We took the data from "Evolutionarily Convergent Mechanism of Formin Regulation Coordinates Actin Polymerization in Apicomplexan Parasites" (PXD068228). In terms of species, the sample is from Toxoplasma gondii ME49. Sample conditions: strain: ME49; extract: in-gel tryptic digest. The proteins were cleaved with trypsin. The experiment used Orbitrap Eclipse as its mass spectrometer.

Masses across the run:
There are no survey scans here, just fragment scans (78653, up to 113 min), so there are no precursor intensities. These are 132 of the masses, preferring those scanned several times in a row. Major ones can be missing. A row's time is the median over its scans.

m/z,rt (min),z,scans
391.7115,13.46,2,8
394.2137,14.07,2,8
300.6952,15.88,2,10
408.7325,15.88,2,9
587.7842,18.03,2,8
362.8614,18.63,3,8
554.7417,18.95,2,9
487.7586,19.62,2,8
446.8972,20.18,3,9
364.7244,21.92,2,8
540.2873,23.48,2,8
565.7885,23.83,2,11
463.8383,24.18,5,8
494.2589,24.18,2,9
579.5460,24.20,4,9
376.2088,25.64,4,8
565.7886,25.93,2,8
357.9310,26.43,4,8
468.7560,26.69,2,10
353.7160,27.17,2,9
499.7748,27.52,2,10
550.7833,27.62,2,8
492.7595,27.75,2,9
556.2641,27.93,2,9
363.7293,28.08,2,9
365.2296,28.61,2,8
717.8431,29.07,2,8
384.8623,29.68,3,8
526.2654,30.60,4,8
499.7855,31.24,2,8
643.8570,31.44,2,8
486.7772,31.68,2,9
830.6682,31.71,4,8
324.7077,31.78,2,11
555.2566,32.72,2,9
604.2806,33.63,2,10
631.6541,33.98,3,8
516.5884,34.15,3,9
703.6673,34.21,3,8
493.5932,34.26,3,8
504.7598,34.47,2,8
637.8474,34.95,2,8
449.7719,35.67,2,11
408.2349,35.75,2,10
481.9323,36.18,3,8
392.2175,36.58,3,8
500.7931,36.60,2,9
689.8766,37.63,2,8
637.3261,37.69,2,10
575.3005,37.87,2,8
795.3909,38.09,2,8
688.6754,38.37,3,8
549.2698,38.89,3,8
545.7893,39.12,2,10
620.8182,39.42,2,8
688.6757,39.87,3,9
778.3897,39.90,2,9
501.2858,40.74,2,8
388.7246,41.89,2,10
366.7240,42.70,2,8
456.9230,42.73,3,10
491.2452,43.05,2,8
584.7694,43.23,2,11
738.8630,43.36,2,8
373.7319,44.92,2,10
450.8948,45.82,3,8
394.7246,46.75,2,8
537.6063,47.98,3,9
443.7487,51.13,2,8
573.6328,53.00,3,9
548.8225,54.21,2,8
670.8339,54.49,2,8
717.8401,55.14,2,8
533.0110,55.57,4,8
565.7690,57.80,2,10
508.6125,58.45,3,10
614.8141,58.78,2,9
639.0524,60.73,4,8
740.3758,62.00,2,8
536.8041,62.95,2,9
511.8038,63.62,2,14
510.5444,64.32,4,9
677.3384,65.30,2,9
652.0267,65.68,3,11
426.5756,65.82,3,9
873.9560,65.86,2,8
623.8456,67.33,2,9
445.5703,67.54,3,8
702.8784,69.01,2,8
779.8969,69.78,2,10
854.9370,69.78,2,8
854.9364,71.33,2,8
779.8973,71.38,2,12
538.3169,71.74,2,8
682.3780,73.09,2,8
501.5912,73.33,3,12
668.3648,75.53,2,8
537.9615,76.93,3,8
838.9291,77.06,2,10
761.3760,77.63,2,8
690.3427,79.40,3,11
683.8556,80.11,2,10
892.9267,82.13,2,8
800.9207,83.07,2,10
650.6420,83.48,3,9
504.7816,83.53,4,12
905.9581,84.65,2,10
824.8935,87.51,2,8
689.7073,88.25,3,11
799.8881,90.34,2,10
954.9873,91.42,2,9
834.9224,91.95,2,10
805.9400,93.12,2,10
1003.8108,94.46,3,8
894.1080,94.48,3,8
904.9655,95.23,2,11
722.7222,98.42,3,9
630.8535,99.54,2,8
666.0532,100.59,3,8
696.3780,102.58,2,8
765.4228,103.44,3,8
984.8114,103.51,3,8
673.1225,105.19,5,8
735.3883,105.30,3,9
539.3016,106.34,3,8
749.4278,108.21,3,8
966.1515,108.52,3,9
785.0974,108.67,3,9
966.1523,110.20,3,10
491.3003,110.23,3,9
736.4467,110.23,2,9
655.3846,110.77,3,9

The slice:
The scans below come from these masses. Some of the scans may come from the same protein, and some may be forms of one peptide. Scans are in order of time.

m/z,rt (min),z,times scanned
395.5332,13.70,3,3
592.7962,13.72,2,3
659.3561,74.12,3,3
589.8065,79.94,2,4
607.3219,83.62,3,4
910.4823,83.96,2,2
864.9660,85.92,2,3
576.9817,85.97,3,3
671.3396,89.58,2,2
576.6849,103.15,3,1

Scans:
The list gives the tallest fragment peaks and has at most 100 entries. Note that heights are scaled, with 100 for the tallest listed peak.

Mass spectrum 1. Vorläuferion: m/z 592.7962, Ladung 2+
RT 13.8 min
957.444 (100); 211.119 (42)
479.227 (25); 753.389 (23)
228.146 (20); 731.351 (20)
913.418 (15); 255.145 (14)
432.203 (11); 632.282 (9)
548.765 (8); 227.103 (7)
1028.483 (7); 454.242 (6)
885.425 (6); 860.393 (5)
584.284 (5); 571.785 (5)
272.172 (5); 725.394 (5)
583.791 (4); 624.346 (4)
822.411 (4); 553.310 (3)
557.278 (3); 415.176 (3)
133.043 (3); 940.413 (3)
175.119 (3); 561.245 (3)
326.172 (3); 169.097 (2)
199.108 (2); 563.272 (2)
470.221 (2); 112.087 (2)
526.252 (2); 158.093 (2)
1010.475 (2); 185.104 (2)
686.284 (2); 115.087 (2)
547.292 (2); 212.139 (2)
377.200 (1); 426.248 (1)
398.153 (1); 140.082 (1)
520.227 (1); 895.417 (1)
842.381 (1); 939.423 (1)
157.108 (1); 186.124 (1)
Peptide: ARPEVAEC[Carbamidomethyl]PR
How sure: very strong, 99%
Other contenders: none close
Source protein: ribose-phosphate diphosphokinase (TGME49_220100, S8F5K6)
Explained peaks: 957.444 y8, 211.119 b2-17, 479.227 y8^2+, 753.389 b7, 228.146 b2, 731.351 y6, 913.418 b8, 255.145 y2-17, 432.203 y3, 632.282 y5, 548.765 y9-17^2+, 227.103 int PE, 454.242 b4, 885.425 a8, 860.393 y7, 584.284 parent-17^2+, 272.172 y2, 725.394 a7, 583.791 parent-18^2+, 624.346 b6, 553.310 b5, 557.278 y9^2+, 415.176 y3-17, 133.043 C(cam) immonium, 940.413 y8-17, 175.119 y1, 561.245 y4, 326.172 int PEV, 199.108 int PE-28, 470.221 y8-18^2+, 112.087 R-17 immonium, 526.252 int PEVAE, 158.093 y1-17, 1010.475 b9, 686.284 int PEVAEC[Carbamidomethyl], 377.200 b7^2+, 426.248 a4, 895.417 b8-18, 842.381 y7-18, 157.108 y1-18

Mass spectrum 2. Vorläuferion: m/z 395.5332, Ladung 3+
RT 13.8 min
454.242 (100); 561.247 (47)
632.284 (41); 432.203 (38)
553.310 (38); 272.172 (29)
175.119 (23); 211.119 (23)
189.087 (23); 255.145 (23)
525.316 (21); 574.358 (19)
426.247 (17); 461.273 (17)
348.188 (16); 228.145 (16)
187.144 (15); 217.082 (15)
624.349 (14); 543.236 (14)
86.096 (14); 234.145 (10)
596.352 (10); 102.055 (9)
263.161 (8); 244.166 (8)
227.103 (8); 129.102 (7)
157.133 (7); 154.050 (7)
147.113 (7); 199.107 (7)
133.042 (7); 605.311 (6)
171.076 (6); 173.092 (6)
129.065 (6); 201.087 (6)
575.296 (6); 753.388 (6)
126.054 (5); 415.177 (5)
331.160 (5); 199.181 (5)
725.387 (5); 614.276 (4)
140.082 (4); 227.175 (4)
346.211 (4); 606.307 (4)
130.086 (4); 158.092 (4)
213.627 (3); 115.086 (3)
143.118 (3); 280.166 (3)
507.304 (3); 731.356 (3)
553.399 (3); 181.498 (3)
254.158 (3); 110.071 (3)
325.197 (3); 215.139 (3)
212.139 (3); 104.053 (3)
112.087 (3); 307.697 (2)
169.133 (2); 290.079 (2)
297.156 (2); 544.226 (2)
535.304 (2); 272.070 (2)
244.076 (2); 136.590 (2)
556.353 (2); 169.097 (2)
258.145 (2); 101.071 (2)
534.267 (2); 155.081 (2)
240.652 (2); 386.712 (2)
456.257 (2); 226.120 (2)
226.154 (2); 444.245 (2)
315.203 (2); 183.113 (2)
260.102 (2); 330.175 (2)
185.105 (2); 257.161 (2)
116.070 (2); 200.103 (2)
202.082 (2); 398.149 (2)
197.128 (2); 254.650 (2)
Same neutral mass as scan 1, in a different charge state and at about the same time. Shared peaks include that scan's b6, b7, y1, y2, y3, y4, y5 and y6.
Peptide: ARPEVAEC[Carbamidomethyl]PR
How sure: very strong, 99%
Other contenders: none close
Source protein: ribose-phosphate diphosphokinase (TGME49_220100, S8F5K6)
Explained peaks: 454.242 b4, 561.247 y4, 632.284 y5, 432.203 y3, 553.310 b5, 272.172 y2, 175.119 y1, 211.119 b2-17, 255.145 y2-17, 525.316 a5, 426.247 a4, 228.145 b2, 624.349 b6, 543.236 y4-18, 596.352 a6, 102.055 E immonium, 227.103 int PE, 199.107 int PE-28, 133.042 C(cam) immonium, 173.092 int AE-28, 201.087 int AE, 753.388 b7, 415.177 y3-17, 614.276 y5-18, 158.092 y1-17, 731.356 y6, 325.197 b3, 112.087 R-17 immonium, 290.079 int EC[Carbamidomethyl], 544.226 y4-17, 535.304 b5-18, 272.070 int EC[Carbamidomethyl]-18, 136.590 y2^2+

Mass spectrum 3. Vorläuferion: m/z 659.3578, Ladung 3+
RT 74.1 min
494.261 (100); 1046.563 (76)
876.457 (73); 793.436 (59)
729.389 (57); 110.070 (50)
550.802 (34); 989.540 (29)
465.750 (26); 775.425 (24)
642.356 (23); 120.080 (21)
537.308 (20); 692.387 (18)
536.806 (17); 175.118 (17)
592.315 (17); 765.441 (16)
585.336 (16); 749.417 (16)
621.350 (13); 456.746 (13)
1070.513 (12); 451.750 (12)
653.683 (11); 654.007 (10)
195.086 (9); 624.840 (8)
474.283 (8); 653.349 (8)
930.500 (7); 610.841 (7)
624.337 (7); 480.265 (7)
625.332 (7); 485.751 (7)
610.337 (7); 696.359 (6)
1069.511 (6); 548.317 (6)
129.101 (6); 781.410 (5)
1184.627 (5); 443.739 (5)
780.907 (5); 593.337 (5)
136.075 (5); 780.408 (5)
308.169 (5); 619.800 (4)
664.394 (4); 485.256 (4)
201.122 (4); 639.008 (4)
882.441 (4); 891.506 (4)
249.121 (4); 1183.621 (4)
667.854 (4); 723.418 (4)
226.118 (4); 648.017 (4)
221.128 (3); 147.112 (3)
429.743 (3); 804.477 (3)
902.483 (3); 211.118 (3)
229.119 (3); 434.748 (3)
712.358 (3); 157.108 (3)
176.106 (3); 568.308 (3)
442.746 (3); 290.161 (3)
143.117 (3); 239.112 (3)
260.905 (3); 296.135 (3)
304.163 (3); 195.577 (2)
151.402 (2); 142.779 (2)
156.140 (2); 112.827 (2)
Peptide: RVFAFATHGLFSGPAIER
How sure: very strong, 99%
Other contenders: none close
Source protein: ribose-phosphate diphosphokinase (TGME49_220100, S8F5K6)
Explained peaks: 494.261 b9^2+, 1046.563 y10, 876.457 y8, 793.436 b7, 729.389 y7, 110.070 H immonium, 550.802 b10^2+, 989.540 y9, 465.750 b8^2+, 775.425 b7-18, 642.356 y6, 120.080 b2-17^2+, 692.387 b6, 175.118 y1, 592.315 y11^2+, 765.441 a7, 585.336 y5, 621.350 b5, 456.746 b8-18^2+, 653.683 parent-17^3+, 195.086 int HG, 624.840 b11^2+ isotope, 474.283 b4, 653.349 parent-18^3+, 930.500 b8, 624.337 b11^2+, 625.332 y6-17, 485.751 b9-17^2+, 696.359 b13^2+, 781.410 b15^2+ 2nd isotope, 1184.627 y11 isotope, 780.907 b15^2+ isotope, 780.408 b15^2+, 308.169 int HGL, 664.394 a6, 485.256 b9-18^2+, 1183.621 y11, 667.854 b12^2+, 226.118 int GPA, 211.118 int TH-28, 712.358 y7-17, 157.108 y1-18, 568.308 y5-17, 239.112 int TH, 296.135 int THG, 304.163 y2

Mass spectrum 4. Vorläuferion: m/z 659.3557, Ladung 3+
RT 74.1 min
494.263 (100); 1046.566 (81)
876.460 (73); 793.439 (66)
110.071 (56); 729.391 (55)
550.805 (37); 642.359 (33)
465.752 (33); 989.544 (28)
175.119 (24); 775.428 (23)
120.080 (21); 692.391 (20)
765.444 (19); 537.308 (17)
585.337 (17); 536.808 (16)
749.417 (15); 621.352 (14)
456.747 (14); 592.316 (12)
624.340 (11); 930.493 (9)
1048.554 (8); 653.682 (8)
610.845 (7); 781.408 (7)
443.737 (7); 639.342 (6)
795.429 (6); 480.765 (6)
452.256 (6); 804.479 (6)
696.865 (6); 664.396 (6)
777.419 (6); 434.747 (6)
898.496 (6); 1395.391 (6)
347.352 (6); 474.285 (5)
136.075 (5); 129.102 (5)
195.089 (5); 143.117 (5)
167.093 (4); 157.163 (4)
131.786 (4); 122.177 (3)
Same precursor as scan 3 and at about the same time. Shared peaks include scan 3's y1, y5, y6, y7, y8, y9, y10 and y11^2+.
Peptide: RVFAFATHGLFSGPAIER
How sure: very strong, 99%
Other contenders: none close
Source protein: ribose-phosphate diphosphokinase (TGME49_220100, S8F5K6)
Explained peaks: 494.263 b9^2+, 1046.566 y10, 876.460 y8, 793.439 b7, 110.071 H immonium, 729.391 y7, 550.805 b10^2+, 642.359 y6, 465.752 b8^2+, 989.544 y9, 175.119 y1, 775.428 b7-18, 120.080 b2-17^2+, 692.391 b6, 765.444 a7, 585.337 y5, 621.352 b5, 456.747 b8-18^2+, 592.316 y11^2+, 624.340 b11^2+, 930.493 b8, 653.682 parent-17^3+, 664.396 a6, 474.285 b4, 195.089 int HG, 167.093 int HG-28

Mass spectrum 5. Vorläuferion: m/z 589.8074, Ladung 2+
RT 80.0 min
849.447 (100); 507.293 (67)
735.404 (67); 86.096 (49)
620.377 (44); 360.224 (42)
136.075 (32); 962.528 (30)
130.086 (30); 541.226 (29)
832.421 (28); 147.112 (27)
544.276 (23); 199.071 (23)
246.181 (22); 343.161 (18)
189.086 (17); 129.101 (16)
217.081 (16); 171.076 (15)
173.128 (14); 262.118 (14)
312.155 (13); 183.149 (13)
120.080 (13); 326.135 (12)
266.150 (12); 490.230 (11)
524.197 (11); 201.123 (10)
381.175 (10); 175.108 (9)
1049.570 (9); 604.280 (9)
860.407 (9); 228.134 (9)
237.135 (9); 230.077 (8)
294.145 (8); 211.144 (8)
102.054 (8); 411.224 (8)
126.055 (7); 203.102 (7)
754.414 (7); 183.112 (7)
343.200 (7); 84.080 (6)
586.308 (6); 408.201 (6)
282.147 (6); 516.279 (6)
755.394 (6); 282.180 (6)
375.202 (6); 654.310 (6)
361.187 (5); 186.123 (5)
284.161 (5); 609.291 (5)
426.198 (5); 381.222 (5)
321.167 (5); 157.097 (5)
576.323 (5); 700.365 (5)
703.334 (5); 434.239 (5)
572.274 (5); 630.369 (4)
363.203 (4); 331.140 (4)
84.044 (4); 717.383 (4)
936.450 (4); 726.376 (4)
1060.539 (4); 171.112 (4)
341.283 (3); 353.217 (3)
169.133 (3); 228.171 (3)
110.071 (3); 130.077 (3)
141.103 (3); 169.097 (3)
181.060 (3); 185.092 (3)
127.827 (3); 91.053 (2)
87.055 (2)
Peptide: ESLNDLFNVK
How sure: very strong, 99%
Other contenders: none close
Source protein: ribose-phosphate diphosphokinase (TGME49_220100, S8F5K6)
Explained peaks: 849.447 y7, 507.293 y4, 735.404 y6, 86.096 L/I immonium, 620.377 y5, 360.224 y3, 962.528 y8, 130.086 y1-17, 541.226 b5-18, 832.421 y7-17, 147.112 y1, 199.071 b2-18, 246.181 y2, 343.161 int LND, 189.086 a2, 129.101 y1-18, 217.081 b2, 173.128 int SL-28, 262.118 int FN, 312.155 b3-18, 120.080 F immonium, 490.230 int NDLF, 201.123 int SL, 1049.570 y9, 228.134 int LN, 230.077 int ND, 102.054 a1, 183.112 int SL-18, 343.200 y3-17, 84.080 K-17 immonium, 516.279 y9-18^2+, 375.202 int LFN, 654.310 b6-18, 361.187 int FNV, 426.198 b4-18, 84.044 E-18 immonium, 228.171 y2-18, 87.055 N immonium

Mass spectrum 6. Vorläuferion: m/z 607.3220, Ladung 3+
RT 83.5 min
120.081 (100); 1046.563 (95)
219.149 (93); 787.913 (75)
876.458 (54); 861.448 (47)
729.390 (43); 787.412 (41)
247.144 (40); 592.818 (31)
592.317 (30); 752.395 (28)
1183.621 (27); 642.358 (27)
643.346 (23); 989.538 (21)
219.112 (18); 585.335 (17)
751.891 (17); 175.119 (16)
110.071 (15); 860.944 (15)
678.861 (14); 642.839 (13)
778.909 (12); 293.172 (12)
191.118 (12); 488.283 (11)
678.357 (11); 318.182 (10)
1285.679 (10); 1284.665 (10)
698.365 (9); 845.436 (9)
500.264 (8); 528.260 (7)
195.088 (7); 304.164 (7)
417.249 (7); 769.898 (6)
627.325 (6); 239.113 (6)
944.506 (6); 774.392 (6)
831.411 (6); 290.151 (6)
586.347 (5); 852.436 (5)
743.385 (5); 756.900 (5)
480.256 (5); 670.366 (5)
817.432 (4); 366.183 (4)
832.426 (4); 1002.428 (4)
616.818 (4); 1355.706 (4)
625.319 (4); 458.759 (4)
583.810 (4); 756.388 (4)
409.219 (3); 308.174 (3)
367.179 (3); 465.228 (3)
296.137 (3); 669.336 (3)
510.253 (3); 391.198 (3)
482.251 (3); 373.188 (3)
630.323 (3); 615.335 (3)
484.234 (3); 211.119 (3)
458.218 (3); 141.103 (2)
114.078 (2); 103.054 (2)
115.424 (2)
Relative to scan 4, this peptide measures about 156.10 Da lighter. Recurring here: scan 4's y1, y5, y6, y7, y8, y9, y10 and y11^2+. Moved by the same mass: scan 4's b4 to 318.182 (b3 here), b8 to 774.392 (b7 here).
Peptide: VFAFATHGLFSGPAIER
How sure: very strong, 99%
Other contenders: none close
Source protein: ribose-phosphate diphosphokinase (TGME49_220100, S8F5K6)
Explained peaks: 120.081 F immonium, 1046.563 y10, 219.149 a2, 787.913 y15^2+ isotope, 876.458 y8, 729.390 y7, 787.412 y15^2+, 247.144 b2, 592.818 y11^2+ isotope, 592.317 y11^2+, 752.395 y14^2+ isotope, 1183.621 y11, 642.358 y6, 989.538 y9, 219.112 int FA, 585.335 y5, 751.891 y14^2+, 175.119 y1, 110.071 H immonium, 860.944 y16^2+, 678.861 y13^2+ isotope, 642.839 y12^2+, 293.172 y5^2+, 191.118 int FA-28, 488.283 y4, 678.357 y13^2+, 318.182 b3, 1285.679 y12 isotope, 1284.665 y12, 195.088 int HG, 304.164 y2, 417.249 y3, 239.113 int TH, 944.506 b9, 774.392 b7, 831.411 b8, 290.151 int AFA, 852.436 y16-17^2+, 743.385 y14-17^2+, 366.183 int FAF, 1355.706 y13, 756.388 b7-18, 409.219 int THGL, 308.174 int HGL, 296.137 int THG, 391.198 int AFAT, 211.119 int TH-28

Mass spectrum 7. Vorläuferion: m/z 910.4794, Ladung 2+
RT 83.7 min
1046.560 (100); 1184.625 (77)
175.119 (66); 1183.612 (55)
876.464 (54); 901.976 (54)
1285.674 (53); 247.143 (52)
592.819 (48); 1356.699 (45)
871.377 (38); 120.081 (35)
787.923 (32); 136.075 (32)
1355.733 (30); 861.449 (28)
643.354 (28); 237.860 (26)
Same neutral mass as scan 6, at another charge and at about the same time. Recurring here: scan 6's b2, y1, y8, y10, y11 and y13.
Peptide: VFAFATHGLFSGPAIER
How sure: strong, 90%
Other contenders: none close
Source protein: ribose-phosphate diphosphokinase (TGME49_220100, S8F5K6)
Explained peaks: 1046.560 y10, 1184.625 y11 isotope, 175.119 y1, 1183.612 y11, 876.464 y8, 901.976 parent-17^2+, 247.143 b2, 120.081 F immonium, 1355.733 y13

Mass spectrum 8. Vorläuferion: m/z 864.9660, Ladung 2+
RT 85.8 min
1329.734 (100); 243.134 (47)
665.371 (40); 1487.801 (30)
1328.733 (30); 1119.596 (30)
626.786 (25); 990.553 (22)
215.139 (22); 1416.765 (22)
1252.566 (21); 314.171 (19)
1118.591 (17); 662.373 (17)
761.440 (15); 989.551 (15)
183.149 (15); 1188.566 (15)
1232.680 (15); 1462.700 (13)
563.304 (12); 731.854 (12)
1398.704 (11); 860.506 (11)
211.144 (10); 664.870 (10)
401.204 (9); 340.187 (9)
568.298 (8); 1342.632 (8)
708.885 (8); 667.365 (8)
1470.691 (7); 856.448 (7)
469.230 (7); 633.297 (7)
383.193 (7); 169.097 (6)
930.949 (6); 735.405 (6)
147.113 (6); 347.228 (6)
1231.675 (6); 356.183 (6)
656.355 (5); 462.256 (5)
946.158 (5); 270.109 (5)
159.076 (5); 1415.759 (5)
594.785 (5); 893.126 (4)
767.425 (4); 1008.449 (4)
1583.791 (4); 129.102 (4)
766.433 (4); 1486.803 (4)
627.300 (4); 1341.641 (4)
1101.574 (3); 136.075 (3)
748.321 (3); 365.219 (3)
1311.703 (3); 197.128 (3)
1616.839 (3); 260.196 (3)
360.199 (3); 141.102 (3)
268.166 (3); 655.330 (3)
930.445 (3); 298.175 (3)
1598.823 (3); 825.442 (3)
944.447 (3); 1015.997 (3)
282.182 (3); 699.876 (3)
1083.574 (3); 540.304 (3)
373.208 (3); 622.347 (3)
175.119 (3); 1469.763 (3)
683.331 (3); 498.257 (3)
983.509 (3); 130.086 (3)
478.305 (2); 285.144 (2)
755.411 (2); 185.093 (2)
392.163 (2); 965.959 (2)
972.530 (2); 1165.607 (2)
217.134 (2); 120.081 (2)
Peptide: IEASPLEEVVVTDSIK
How sure: very strong, 99%
Other contenders: none close
Source protein: ribose-phosphate diphosphokinase (TGME49_220100, S8F5K6)
Explained peaks: 243.134 b2, 1328.733 y12, 215.139 a2, 314.171 b3, 1118.591 y10, 662.373 y6, 761.440 y7, 989.551 y9, 563.304 y5, 860.506 y8, 664.870 y12^2+, 401.204 b4, 340.187 int PLE, 568.298 int PLEEV, 667.365 int PLEEVV, 856.448 parent-17^2+, 469.230 int PLEE, 383.193 b4-18, 147.113 y1, 347.228 y3, 1231.675 y11, 656.355 y12-17^2+, 462.256 y4, 1415.759 y13, 129.102 y1-18, 1486.803 y14, 1101.574 y10-17, 1311.703 y12-17, 260.196 y2, 298.175 int SPL, 1598.823 y15-17, 699.876 y13-17^2+, 373.208 a4, 498.257 b5, 130.086 y1-17, 972.530 y9-17

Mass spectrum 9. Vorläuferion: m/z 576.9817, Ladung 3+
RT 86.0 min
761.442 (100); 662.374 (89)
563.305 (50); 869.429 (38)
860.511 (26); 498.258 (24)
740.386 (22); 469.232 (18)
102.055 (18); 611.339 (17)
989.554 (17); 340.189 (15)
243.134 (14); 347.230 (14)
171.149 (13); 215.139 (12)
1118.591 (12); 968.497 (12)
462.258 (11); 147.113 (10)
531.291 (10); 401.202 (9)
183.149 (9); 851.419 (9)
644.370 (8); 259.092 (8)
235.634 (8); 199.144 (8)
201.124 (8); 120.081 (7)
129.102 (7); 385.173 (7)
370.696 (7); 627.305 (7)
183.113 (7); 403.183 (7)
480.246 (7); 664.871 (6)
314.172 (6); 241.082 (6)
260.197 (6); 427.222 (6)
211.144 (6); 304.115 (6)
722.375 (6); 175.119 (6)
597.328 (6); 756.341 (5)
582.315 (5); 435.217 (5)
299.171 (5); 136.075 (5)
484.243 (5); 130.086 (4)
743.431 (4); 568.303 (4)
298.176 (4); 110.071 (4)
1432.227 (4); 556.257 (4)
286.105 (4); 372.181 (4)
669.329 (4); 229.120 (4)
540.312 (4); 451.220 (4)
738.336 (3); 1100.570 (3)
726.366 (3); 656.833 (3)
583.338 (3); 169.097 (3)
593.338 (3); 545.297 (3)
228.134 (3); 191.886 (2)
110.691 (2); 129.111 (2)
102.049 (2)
The same neutral mass as scan 8, at another charge and at about the same time. The peaks in common include that scan's y4, y5, y6, y7, y8, y9, y10 and y12^2+.
Peptide: IEASPLEEVVVTDSIK
How sure: very strong, 99%
Other contenders: none close
Source protein: ribose-phosphate diphosphokinase (TGME49_220100, S8F5K6)
Explained peaks: 761.442 y7, 662.374 y6, 563.305 y5, 869.429 b8, 860.511 y8, 498.258 b5, 740.386 b7, 469.232 int PLEE, 102.055 E immonium, 611.339 b6, 989.554 y9, 340.189 int PLE, 243.134 b2, 347.230 y3, 171.149 int VV-28, 215.139 a2, 1118.591 y10, 968.497 b9, 462.258 y4, 147.113 y1, 401.202 b4, 183.149 int PL-28, 851.419 b8-18, 644.370 y6-18, 259.092 int EE, 199.144 int VV, 201.124 int VT, 129.102 y1-18, 385.173 int EASP, 183.113 int VT-18, 403.183 int VTDS, 480.246 b5-18, 664.871 y12^2+, 314.172 b3, 241.082 int EE-18, 260.197 y2, 427.222 int SPLE, 211.144 int PL, 304.115 int TDS, 722.375 b7-18, 130.086 y1-17, 743.431 y7-18, 568.303 int PLEEV, 298.176 int SPL, 286.105 int TDS-18, 372.181 int LEE, 229.120 int EV, 545.297 y5-18

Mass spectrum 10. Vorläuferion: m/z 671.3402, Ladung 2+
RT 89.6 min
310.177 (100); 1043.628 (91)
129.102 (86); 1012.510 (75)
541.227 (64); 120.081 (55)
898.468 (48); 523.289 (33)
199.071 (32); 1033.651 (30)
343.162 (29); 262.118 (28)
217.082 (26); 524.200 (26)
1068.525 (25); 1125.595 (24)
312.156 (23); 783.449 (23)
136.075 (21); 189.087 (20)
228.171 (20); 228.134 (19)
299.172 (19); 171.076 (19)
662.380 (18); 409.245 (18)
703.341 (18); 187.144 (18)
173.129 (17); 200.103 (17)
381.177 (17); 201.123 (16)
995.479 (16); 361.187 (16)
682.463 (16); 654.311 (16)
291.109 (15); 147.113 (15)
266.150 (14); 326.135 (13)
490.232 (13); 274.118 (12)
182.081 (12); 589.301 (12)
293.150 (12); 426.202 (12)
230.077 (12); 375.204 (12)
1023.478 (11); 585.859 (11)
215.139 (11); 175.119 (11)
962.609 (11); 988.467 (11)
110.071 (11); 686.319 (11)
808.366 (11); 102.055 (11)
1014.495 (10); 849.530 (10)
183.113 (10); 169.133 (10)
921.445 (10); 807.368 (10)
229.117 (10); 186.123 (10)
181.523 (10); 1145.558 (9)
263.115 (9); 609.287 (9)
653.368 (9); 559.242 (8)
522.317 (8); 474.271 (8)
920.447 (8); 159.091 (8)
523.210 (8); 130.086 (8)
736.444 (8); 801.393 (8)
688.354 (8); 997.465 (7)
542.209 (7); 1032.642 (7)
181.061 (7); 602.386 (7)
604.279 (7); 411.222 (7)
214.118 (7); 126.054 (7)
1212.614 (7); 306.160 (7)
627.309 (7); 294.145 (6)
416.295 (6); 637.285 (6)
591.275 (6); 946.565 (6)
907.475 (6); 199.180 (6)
Relative to scan 5, this peptide measures about 163.07 Da heavier. Recurring here: scan 5's b2. Shifted by that mass: scan 5's y1 to 310.177 (y2 here), y2 to 409.245 (y3 here), y3 to 523.289 (y4 here), y6 to 898.468 (y7 here), y7 to 1012.510 (y8 here).
Peptide: ESLNDLFNVKY
How sure: very strong, 99%
Other contenders: none close
Source protein: ribose-phosphate diphosphokinase (TGME49_220100, S8F5K6)
Explained peaks: 310.177 y2, 1012.510 y8, 541.227 b5-18, 120.081 F immonium, 898.468 y7, 523.289 y4, 199.071 b2-18, 343.162 int LND, 217.082 b2, 1125.595 y9, 312.156 b3-18, 136.075 Y immonium, 189.087 a2, 409.245 y3, 995.479 y8-17, 361.187 int FNV, 654.311 b6-18, 490.232 int NDLF, 182.081 y1, 293.150 y2-17, 426.202 b4-18, 375.204 int LFN, 102.055 a1, 1014.495 b9-18, 559.242 b5, 474.271 int LFNV, 542.209 b5-17

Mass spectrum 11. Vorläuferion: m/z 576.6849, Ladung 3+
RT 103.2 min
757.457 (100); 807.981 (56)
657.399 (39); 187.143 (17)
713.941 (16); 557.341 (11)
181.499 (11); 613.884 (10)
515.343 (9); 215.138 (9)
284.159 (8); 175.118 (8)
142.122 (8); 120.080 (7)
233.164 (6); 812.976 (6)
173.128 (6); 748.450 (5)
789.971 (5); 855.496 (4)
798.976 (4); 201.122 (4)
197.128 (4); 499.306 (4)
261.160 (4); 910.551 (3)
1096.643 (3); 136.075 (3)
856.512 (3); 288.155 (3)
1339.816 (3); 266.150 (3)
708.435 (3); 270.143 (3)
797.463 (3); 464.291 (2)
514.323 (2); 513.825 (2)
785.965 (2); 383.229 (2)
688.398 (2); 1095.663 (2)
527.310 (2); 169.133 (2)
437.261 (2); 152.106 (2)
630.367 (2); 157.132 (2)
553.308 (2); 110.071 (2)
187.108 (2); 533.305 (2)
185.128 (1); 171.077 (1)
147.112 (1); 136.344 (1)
Peptide: ITSLSISVLLADAIRR
How sure: very strong, 99%
Other contenders: none close
Source protein: ribose-phosphate diphosphokinase (TGME49_220100, S8F5K6)
Explained peaks: 757.457 y14^2+, 807.981 y15^2+, 657.399 y12^2+, 187.143 a2, 713.941 y13^2+, 557.341 y10^2+, 613.884 y11^2+, 515.343 y4, 215.138 b2, 284.159 b3-18, 175.118 y1, 173.128 int SL-28, 748.450 y14-18^2+, 798.976 y15-18^2+, 201.122 int SL, 197.128 b2-18, 910.551 y8-17, 1096.643 y10-17, 288.155 int SLS, 270.143 int SLS-18, 797.463 y7-17, 464.291 y8^2+, 514.323 y9^2+ isotope, 513.825 y9^2+, 1095.663 y10-18, 630.367 y5, 157.132 int LA-28, 187.108 int SV, 185.128 int LA

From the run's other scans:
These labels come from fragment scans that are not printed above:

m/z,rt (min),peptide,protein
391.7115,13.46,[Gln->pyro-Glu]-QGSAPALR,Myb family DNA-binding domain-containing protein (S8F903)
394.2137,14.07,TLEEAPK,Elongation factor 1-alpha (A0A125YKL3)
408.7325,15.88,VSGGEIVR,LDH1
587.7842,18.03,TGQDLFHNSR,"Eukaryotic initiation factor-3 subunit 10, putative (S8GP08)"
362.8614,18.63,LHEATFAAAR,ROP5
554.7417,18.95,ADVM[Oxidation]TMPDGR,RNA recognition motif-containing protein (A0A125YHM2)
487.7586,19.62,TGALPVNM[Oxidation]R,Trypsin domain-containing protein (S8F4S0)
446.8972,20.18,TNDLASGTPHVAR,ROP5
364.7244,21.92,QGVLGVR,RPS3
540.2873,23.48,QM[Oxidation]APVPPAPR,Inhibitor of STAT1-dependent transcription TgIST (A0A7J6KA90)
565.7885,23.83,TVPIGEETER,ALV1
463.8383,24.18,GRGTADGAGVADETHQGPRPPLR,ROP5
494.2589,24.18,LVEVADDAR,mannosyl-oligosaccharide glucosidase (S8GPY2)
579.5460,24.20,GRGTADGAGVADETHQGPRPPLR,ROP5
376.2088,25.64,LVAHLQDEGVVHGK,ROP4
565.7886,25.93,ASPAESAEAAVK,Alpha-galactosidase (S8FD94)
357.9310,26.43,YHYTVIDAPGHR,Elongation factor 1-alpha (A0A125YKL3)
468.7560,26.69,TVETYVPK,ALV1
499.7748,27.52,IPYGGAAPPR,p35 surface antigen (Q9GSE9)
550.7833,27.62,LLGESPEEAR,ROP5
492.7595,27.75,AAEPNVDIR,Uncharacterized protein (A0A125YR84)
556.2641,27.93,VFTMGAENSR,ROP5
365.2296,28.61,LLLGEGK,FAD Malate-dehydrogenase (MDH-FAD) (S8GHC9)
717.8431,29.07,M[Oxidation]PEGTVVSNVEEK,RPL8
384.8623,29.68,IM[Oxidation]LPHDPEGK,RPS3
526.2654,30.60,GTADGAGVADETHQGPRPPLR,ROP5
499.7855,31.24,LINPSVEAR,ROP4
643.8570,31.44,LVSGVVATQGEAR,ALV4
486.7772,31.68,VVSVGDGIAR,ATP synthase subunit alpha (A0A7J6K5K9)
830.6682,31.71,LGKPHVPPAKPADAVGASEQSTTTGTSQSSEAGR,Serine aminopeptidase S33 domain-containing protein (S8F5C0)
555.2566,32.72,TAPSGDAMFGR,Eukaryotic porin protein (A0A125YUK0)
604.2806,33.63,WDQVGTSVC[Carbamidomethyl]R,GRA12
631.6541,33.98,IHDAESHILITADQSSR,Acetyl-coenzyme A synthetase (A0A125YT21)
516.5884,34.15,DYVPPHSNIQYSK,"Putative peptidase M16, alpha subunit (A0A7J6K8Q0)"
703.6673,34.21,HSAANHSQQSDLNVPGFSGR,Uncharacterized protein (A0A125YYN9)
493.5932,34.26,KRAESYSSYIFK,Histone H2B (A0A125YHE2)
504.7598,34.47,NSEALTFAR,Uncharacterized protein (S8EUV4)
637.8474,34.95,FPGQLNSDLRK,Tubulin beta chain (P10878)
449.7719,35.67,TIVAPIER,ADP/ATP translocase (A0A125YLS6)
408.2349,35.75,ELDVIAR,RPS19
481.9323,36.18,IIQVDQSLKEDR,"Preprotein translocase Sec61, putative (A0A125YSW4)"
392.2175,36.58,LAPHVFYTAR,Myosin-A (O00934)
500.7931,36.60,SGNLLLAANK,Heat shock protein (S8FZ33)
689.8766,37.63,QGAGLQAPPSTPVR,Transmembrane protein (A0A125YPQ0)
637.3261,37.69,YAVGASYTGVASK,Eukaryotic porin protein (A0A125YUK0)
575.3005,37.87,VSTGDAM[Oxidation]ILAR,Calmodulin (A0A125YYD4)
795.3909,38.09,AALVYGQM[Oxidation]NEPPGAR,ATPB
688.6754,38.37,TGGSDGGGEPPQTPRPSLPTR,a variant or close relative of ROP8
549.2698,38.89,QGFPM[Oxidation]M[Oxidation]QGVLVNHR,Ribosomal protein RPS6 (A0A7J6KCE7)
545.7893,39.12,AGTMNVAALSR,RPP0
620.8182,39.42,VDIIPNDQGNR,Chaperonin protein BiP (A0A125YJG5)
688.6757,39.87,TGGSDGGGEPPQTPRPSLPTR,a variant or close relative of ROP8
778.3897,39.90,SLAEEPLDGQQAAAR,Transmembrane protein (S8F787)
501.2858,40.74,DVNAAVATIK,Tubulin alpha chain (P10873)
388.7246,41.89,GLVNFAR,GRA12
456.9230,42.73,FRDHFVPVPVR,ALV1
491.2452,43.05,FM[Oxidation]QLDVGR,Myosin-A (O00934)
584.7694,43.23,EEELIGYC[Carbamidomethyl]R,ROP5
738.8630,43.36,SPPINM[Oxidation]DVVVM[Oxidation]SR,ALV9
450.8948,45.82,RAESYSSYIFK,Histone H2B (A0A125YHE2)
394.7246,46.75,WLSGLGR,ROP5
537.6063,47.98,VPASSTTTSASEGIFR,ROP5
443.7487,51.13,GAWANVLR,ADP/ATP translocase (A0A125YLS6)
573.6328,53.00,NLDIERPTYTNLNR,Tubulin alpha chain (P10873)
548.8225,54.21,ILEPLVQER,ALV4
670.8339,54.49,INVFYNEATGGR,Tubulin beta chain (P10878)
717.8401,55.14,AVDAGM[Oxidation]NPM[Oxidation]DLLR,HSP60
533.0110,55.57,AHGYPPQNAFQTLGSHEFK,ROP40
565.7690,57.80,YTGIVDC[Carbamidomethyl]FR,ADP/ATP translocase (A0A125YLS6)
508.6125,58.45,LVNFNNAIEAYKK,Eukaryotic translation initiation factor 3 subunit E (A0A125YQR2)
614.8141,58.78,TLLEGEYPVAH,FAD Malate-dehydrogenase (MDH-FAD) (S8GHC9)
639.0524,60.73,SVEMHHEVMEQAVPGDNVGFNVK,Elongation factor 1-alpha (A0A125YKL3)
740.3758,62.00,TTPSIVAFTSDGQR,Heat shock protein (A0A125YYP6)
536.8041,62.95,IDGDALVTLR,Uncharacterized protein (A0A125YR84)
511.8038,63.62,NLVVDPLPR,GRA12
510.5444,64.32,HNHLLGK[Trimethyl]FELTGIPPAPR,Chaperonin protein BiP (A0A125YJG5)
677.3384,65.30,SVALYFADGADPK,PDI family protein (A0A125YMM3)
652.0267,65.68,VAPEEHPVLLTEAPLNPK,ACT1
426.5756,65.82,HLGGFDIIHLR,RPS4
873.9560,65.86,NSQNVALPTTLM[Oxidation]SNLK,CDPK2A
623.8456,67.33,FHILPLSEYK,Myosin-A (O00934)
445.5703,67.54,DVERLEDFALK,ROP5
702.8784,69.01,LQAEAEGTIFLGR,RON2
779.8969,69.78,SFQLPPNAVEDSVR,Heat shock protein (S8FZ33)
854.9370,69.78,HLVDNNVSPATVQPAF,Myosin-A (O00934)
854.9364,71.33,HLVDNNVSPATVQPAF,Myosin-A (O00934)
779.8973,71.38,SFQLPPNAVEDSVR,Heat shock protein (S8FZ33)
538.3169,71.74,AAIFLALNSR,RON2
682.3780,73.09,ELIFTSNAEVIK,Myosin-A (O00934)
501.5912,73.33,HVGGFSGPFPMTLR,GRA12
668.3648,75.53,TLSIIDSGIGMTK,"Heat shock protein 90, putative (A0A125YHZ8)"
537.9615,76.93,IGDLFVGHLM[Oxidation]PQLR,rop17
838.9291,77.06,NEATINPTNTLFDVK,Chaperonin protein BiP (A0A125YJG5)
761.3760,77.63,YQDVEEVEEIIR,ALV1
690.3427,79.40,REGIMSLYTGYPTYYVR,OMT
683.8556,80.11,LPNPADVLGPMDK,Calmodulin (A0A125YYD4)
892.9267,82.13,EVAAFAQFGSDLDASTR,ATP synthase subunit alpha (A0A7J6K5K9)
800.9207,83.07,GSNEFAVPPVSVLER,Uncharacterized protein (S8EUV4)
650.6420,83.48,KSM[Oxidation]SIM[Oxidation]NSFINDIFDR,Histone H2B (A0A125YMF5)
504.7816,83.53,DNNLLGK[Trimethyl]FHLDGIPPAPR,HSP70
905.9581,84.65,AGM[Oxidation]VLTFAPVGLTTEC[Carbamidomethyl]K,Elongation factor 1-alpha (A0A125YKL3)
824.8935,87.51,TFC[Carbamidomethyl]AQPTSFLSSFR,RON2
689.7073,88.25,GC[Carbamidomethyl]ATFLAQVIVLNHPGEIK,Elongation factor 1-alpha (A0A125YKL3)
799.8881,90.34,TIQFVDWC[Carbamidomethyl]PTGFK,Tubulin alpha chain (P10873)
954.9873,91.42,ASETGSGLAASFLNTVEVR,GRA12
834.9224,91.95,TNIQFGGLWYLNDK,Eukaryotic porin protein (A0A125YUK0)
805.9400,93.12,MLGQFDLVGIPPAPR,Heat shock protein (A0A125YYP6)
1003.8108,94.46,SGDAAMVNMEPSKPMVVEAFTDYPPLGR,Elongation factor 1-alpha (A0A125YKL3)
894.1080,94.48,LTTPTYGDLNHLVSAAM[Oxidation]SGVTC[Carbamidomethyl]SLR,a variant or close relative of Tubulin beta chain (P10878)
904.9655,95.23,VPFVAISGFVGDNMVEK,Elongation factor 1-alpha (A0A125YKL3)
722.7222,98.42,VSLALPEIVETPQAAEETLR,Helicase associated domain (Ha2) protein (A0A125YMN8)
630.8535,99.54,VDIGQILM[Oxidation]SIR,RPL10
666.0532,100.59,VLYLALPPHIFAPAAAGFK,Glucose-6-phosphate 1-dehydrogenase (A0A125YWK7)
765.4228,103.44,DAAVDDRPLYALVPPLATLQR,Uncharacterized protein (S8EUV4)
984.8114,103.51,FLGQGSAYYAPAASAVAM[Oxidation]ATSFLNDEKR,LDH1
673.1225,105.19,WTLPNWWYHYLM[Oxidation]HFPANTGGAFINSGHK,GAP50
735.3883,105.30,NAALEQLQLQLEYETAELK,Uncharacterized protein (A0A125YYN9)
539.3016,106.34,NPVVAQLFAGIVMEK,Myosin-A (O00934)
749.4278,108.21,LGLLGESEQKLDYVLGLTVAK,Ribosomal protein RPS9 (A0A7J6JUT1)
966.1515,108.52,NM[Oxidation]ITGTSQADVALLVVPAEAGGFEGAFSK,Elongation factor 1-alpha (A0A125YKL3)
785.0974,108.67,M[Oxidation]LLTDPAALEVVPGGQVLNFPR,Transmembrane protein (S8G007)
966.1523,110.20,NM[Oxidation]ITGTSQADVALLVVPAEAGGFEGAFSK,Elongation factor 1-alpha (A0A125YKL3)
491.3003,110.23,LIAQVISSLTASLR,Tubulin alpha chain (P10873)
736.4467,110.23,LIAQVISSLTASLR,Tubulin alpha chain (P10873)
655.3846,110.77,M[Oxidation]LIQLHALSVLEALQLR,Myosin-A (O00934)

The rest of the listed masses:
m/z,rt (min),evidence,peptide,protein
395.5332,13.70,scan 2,ARPEVAEC[Carbamidomethyl]PR,ribose-phosphate diphosphokinase (S8F5K6)
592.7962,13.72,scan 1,ARPEVAEC[Carbamidomethyl]PR,ribose-phosphate diphosphokinase (S8F5K6)
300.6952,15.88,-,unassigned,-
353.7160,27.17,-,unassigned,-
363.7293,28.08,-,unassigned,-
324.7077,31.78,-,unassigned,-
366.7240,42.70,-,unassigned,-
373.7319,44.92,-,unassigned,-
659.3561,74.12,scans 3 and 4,RVFAFATHGLFSGPAIER,ribose-phosphate diphosphokinase (S8F5K6)
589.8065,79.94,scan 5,ESLNDLFNVK,ribose-phosphate diphosphokinase (S8F5K6)
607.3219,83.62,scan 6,VFAFATHGLFSGPAIER,ribose-phosphate diphosphokinase (S8F5K6)
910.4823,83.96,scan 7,VFAFATHGLFSGPAIER,ribose-phosphate diphosphokinase (S8F5K6)
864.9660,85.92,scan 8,IEASPLEEVVVTDSIK,ribose-phosphate diphosphokinase (S8F5K6)
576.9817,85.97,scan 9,IEASPLEEVVVTDSIK,ribose-phosphate diphosphokinase (S8F5K6)
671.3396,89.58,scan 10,ESLNDLFNVKY,ribose-phosphate diphosphokinase (S8F5K6)
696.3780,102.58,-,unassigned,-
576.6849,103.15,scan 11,ITSLSISVLLADAIRR,ribose-phosphate diphosphokinase (S8F5K6)

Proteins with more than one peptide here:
- Scans 1, 2, 3, 4, 5, 6, 7, 8, 9, 10 and 11: 7 peptides of ribose-phosphate diphosphokinase (TGME49_220100, S8F5K6). These scans cover residues 483-542 and 547-557 of its 557 residues.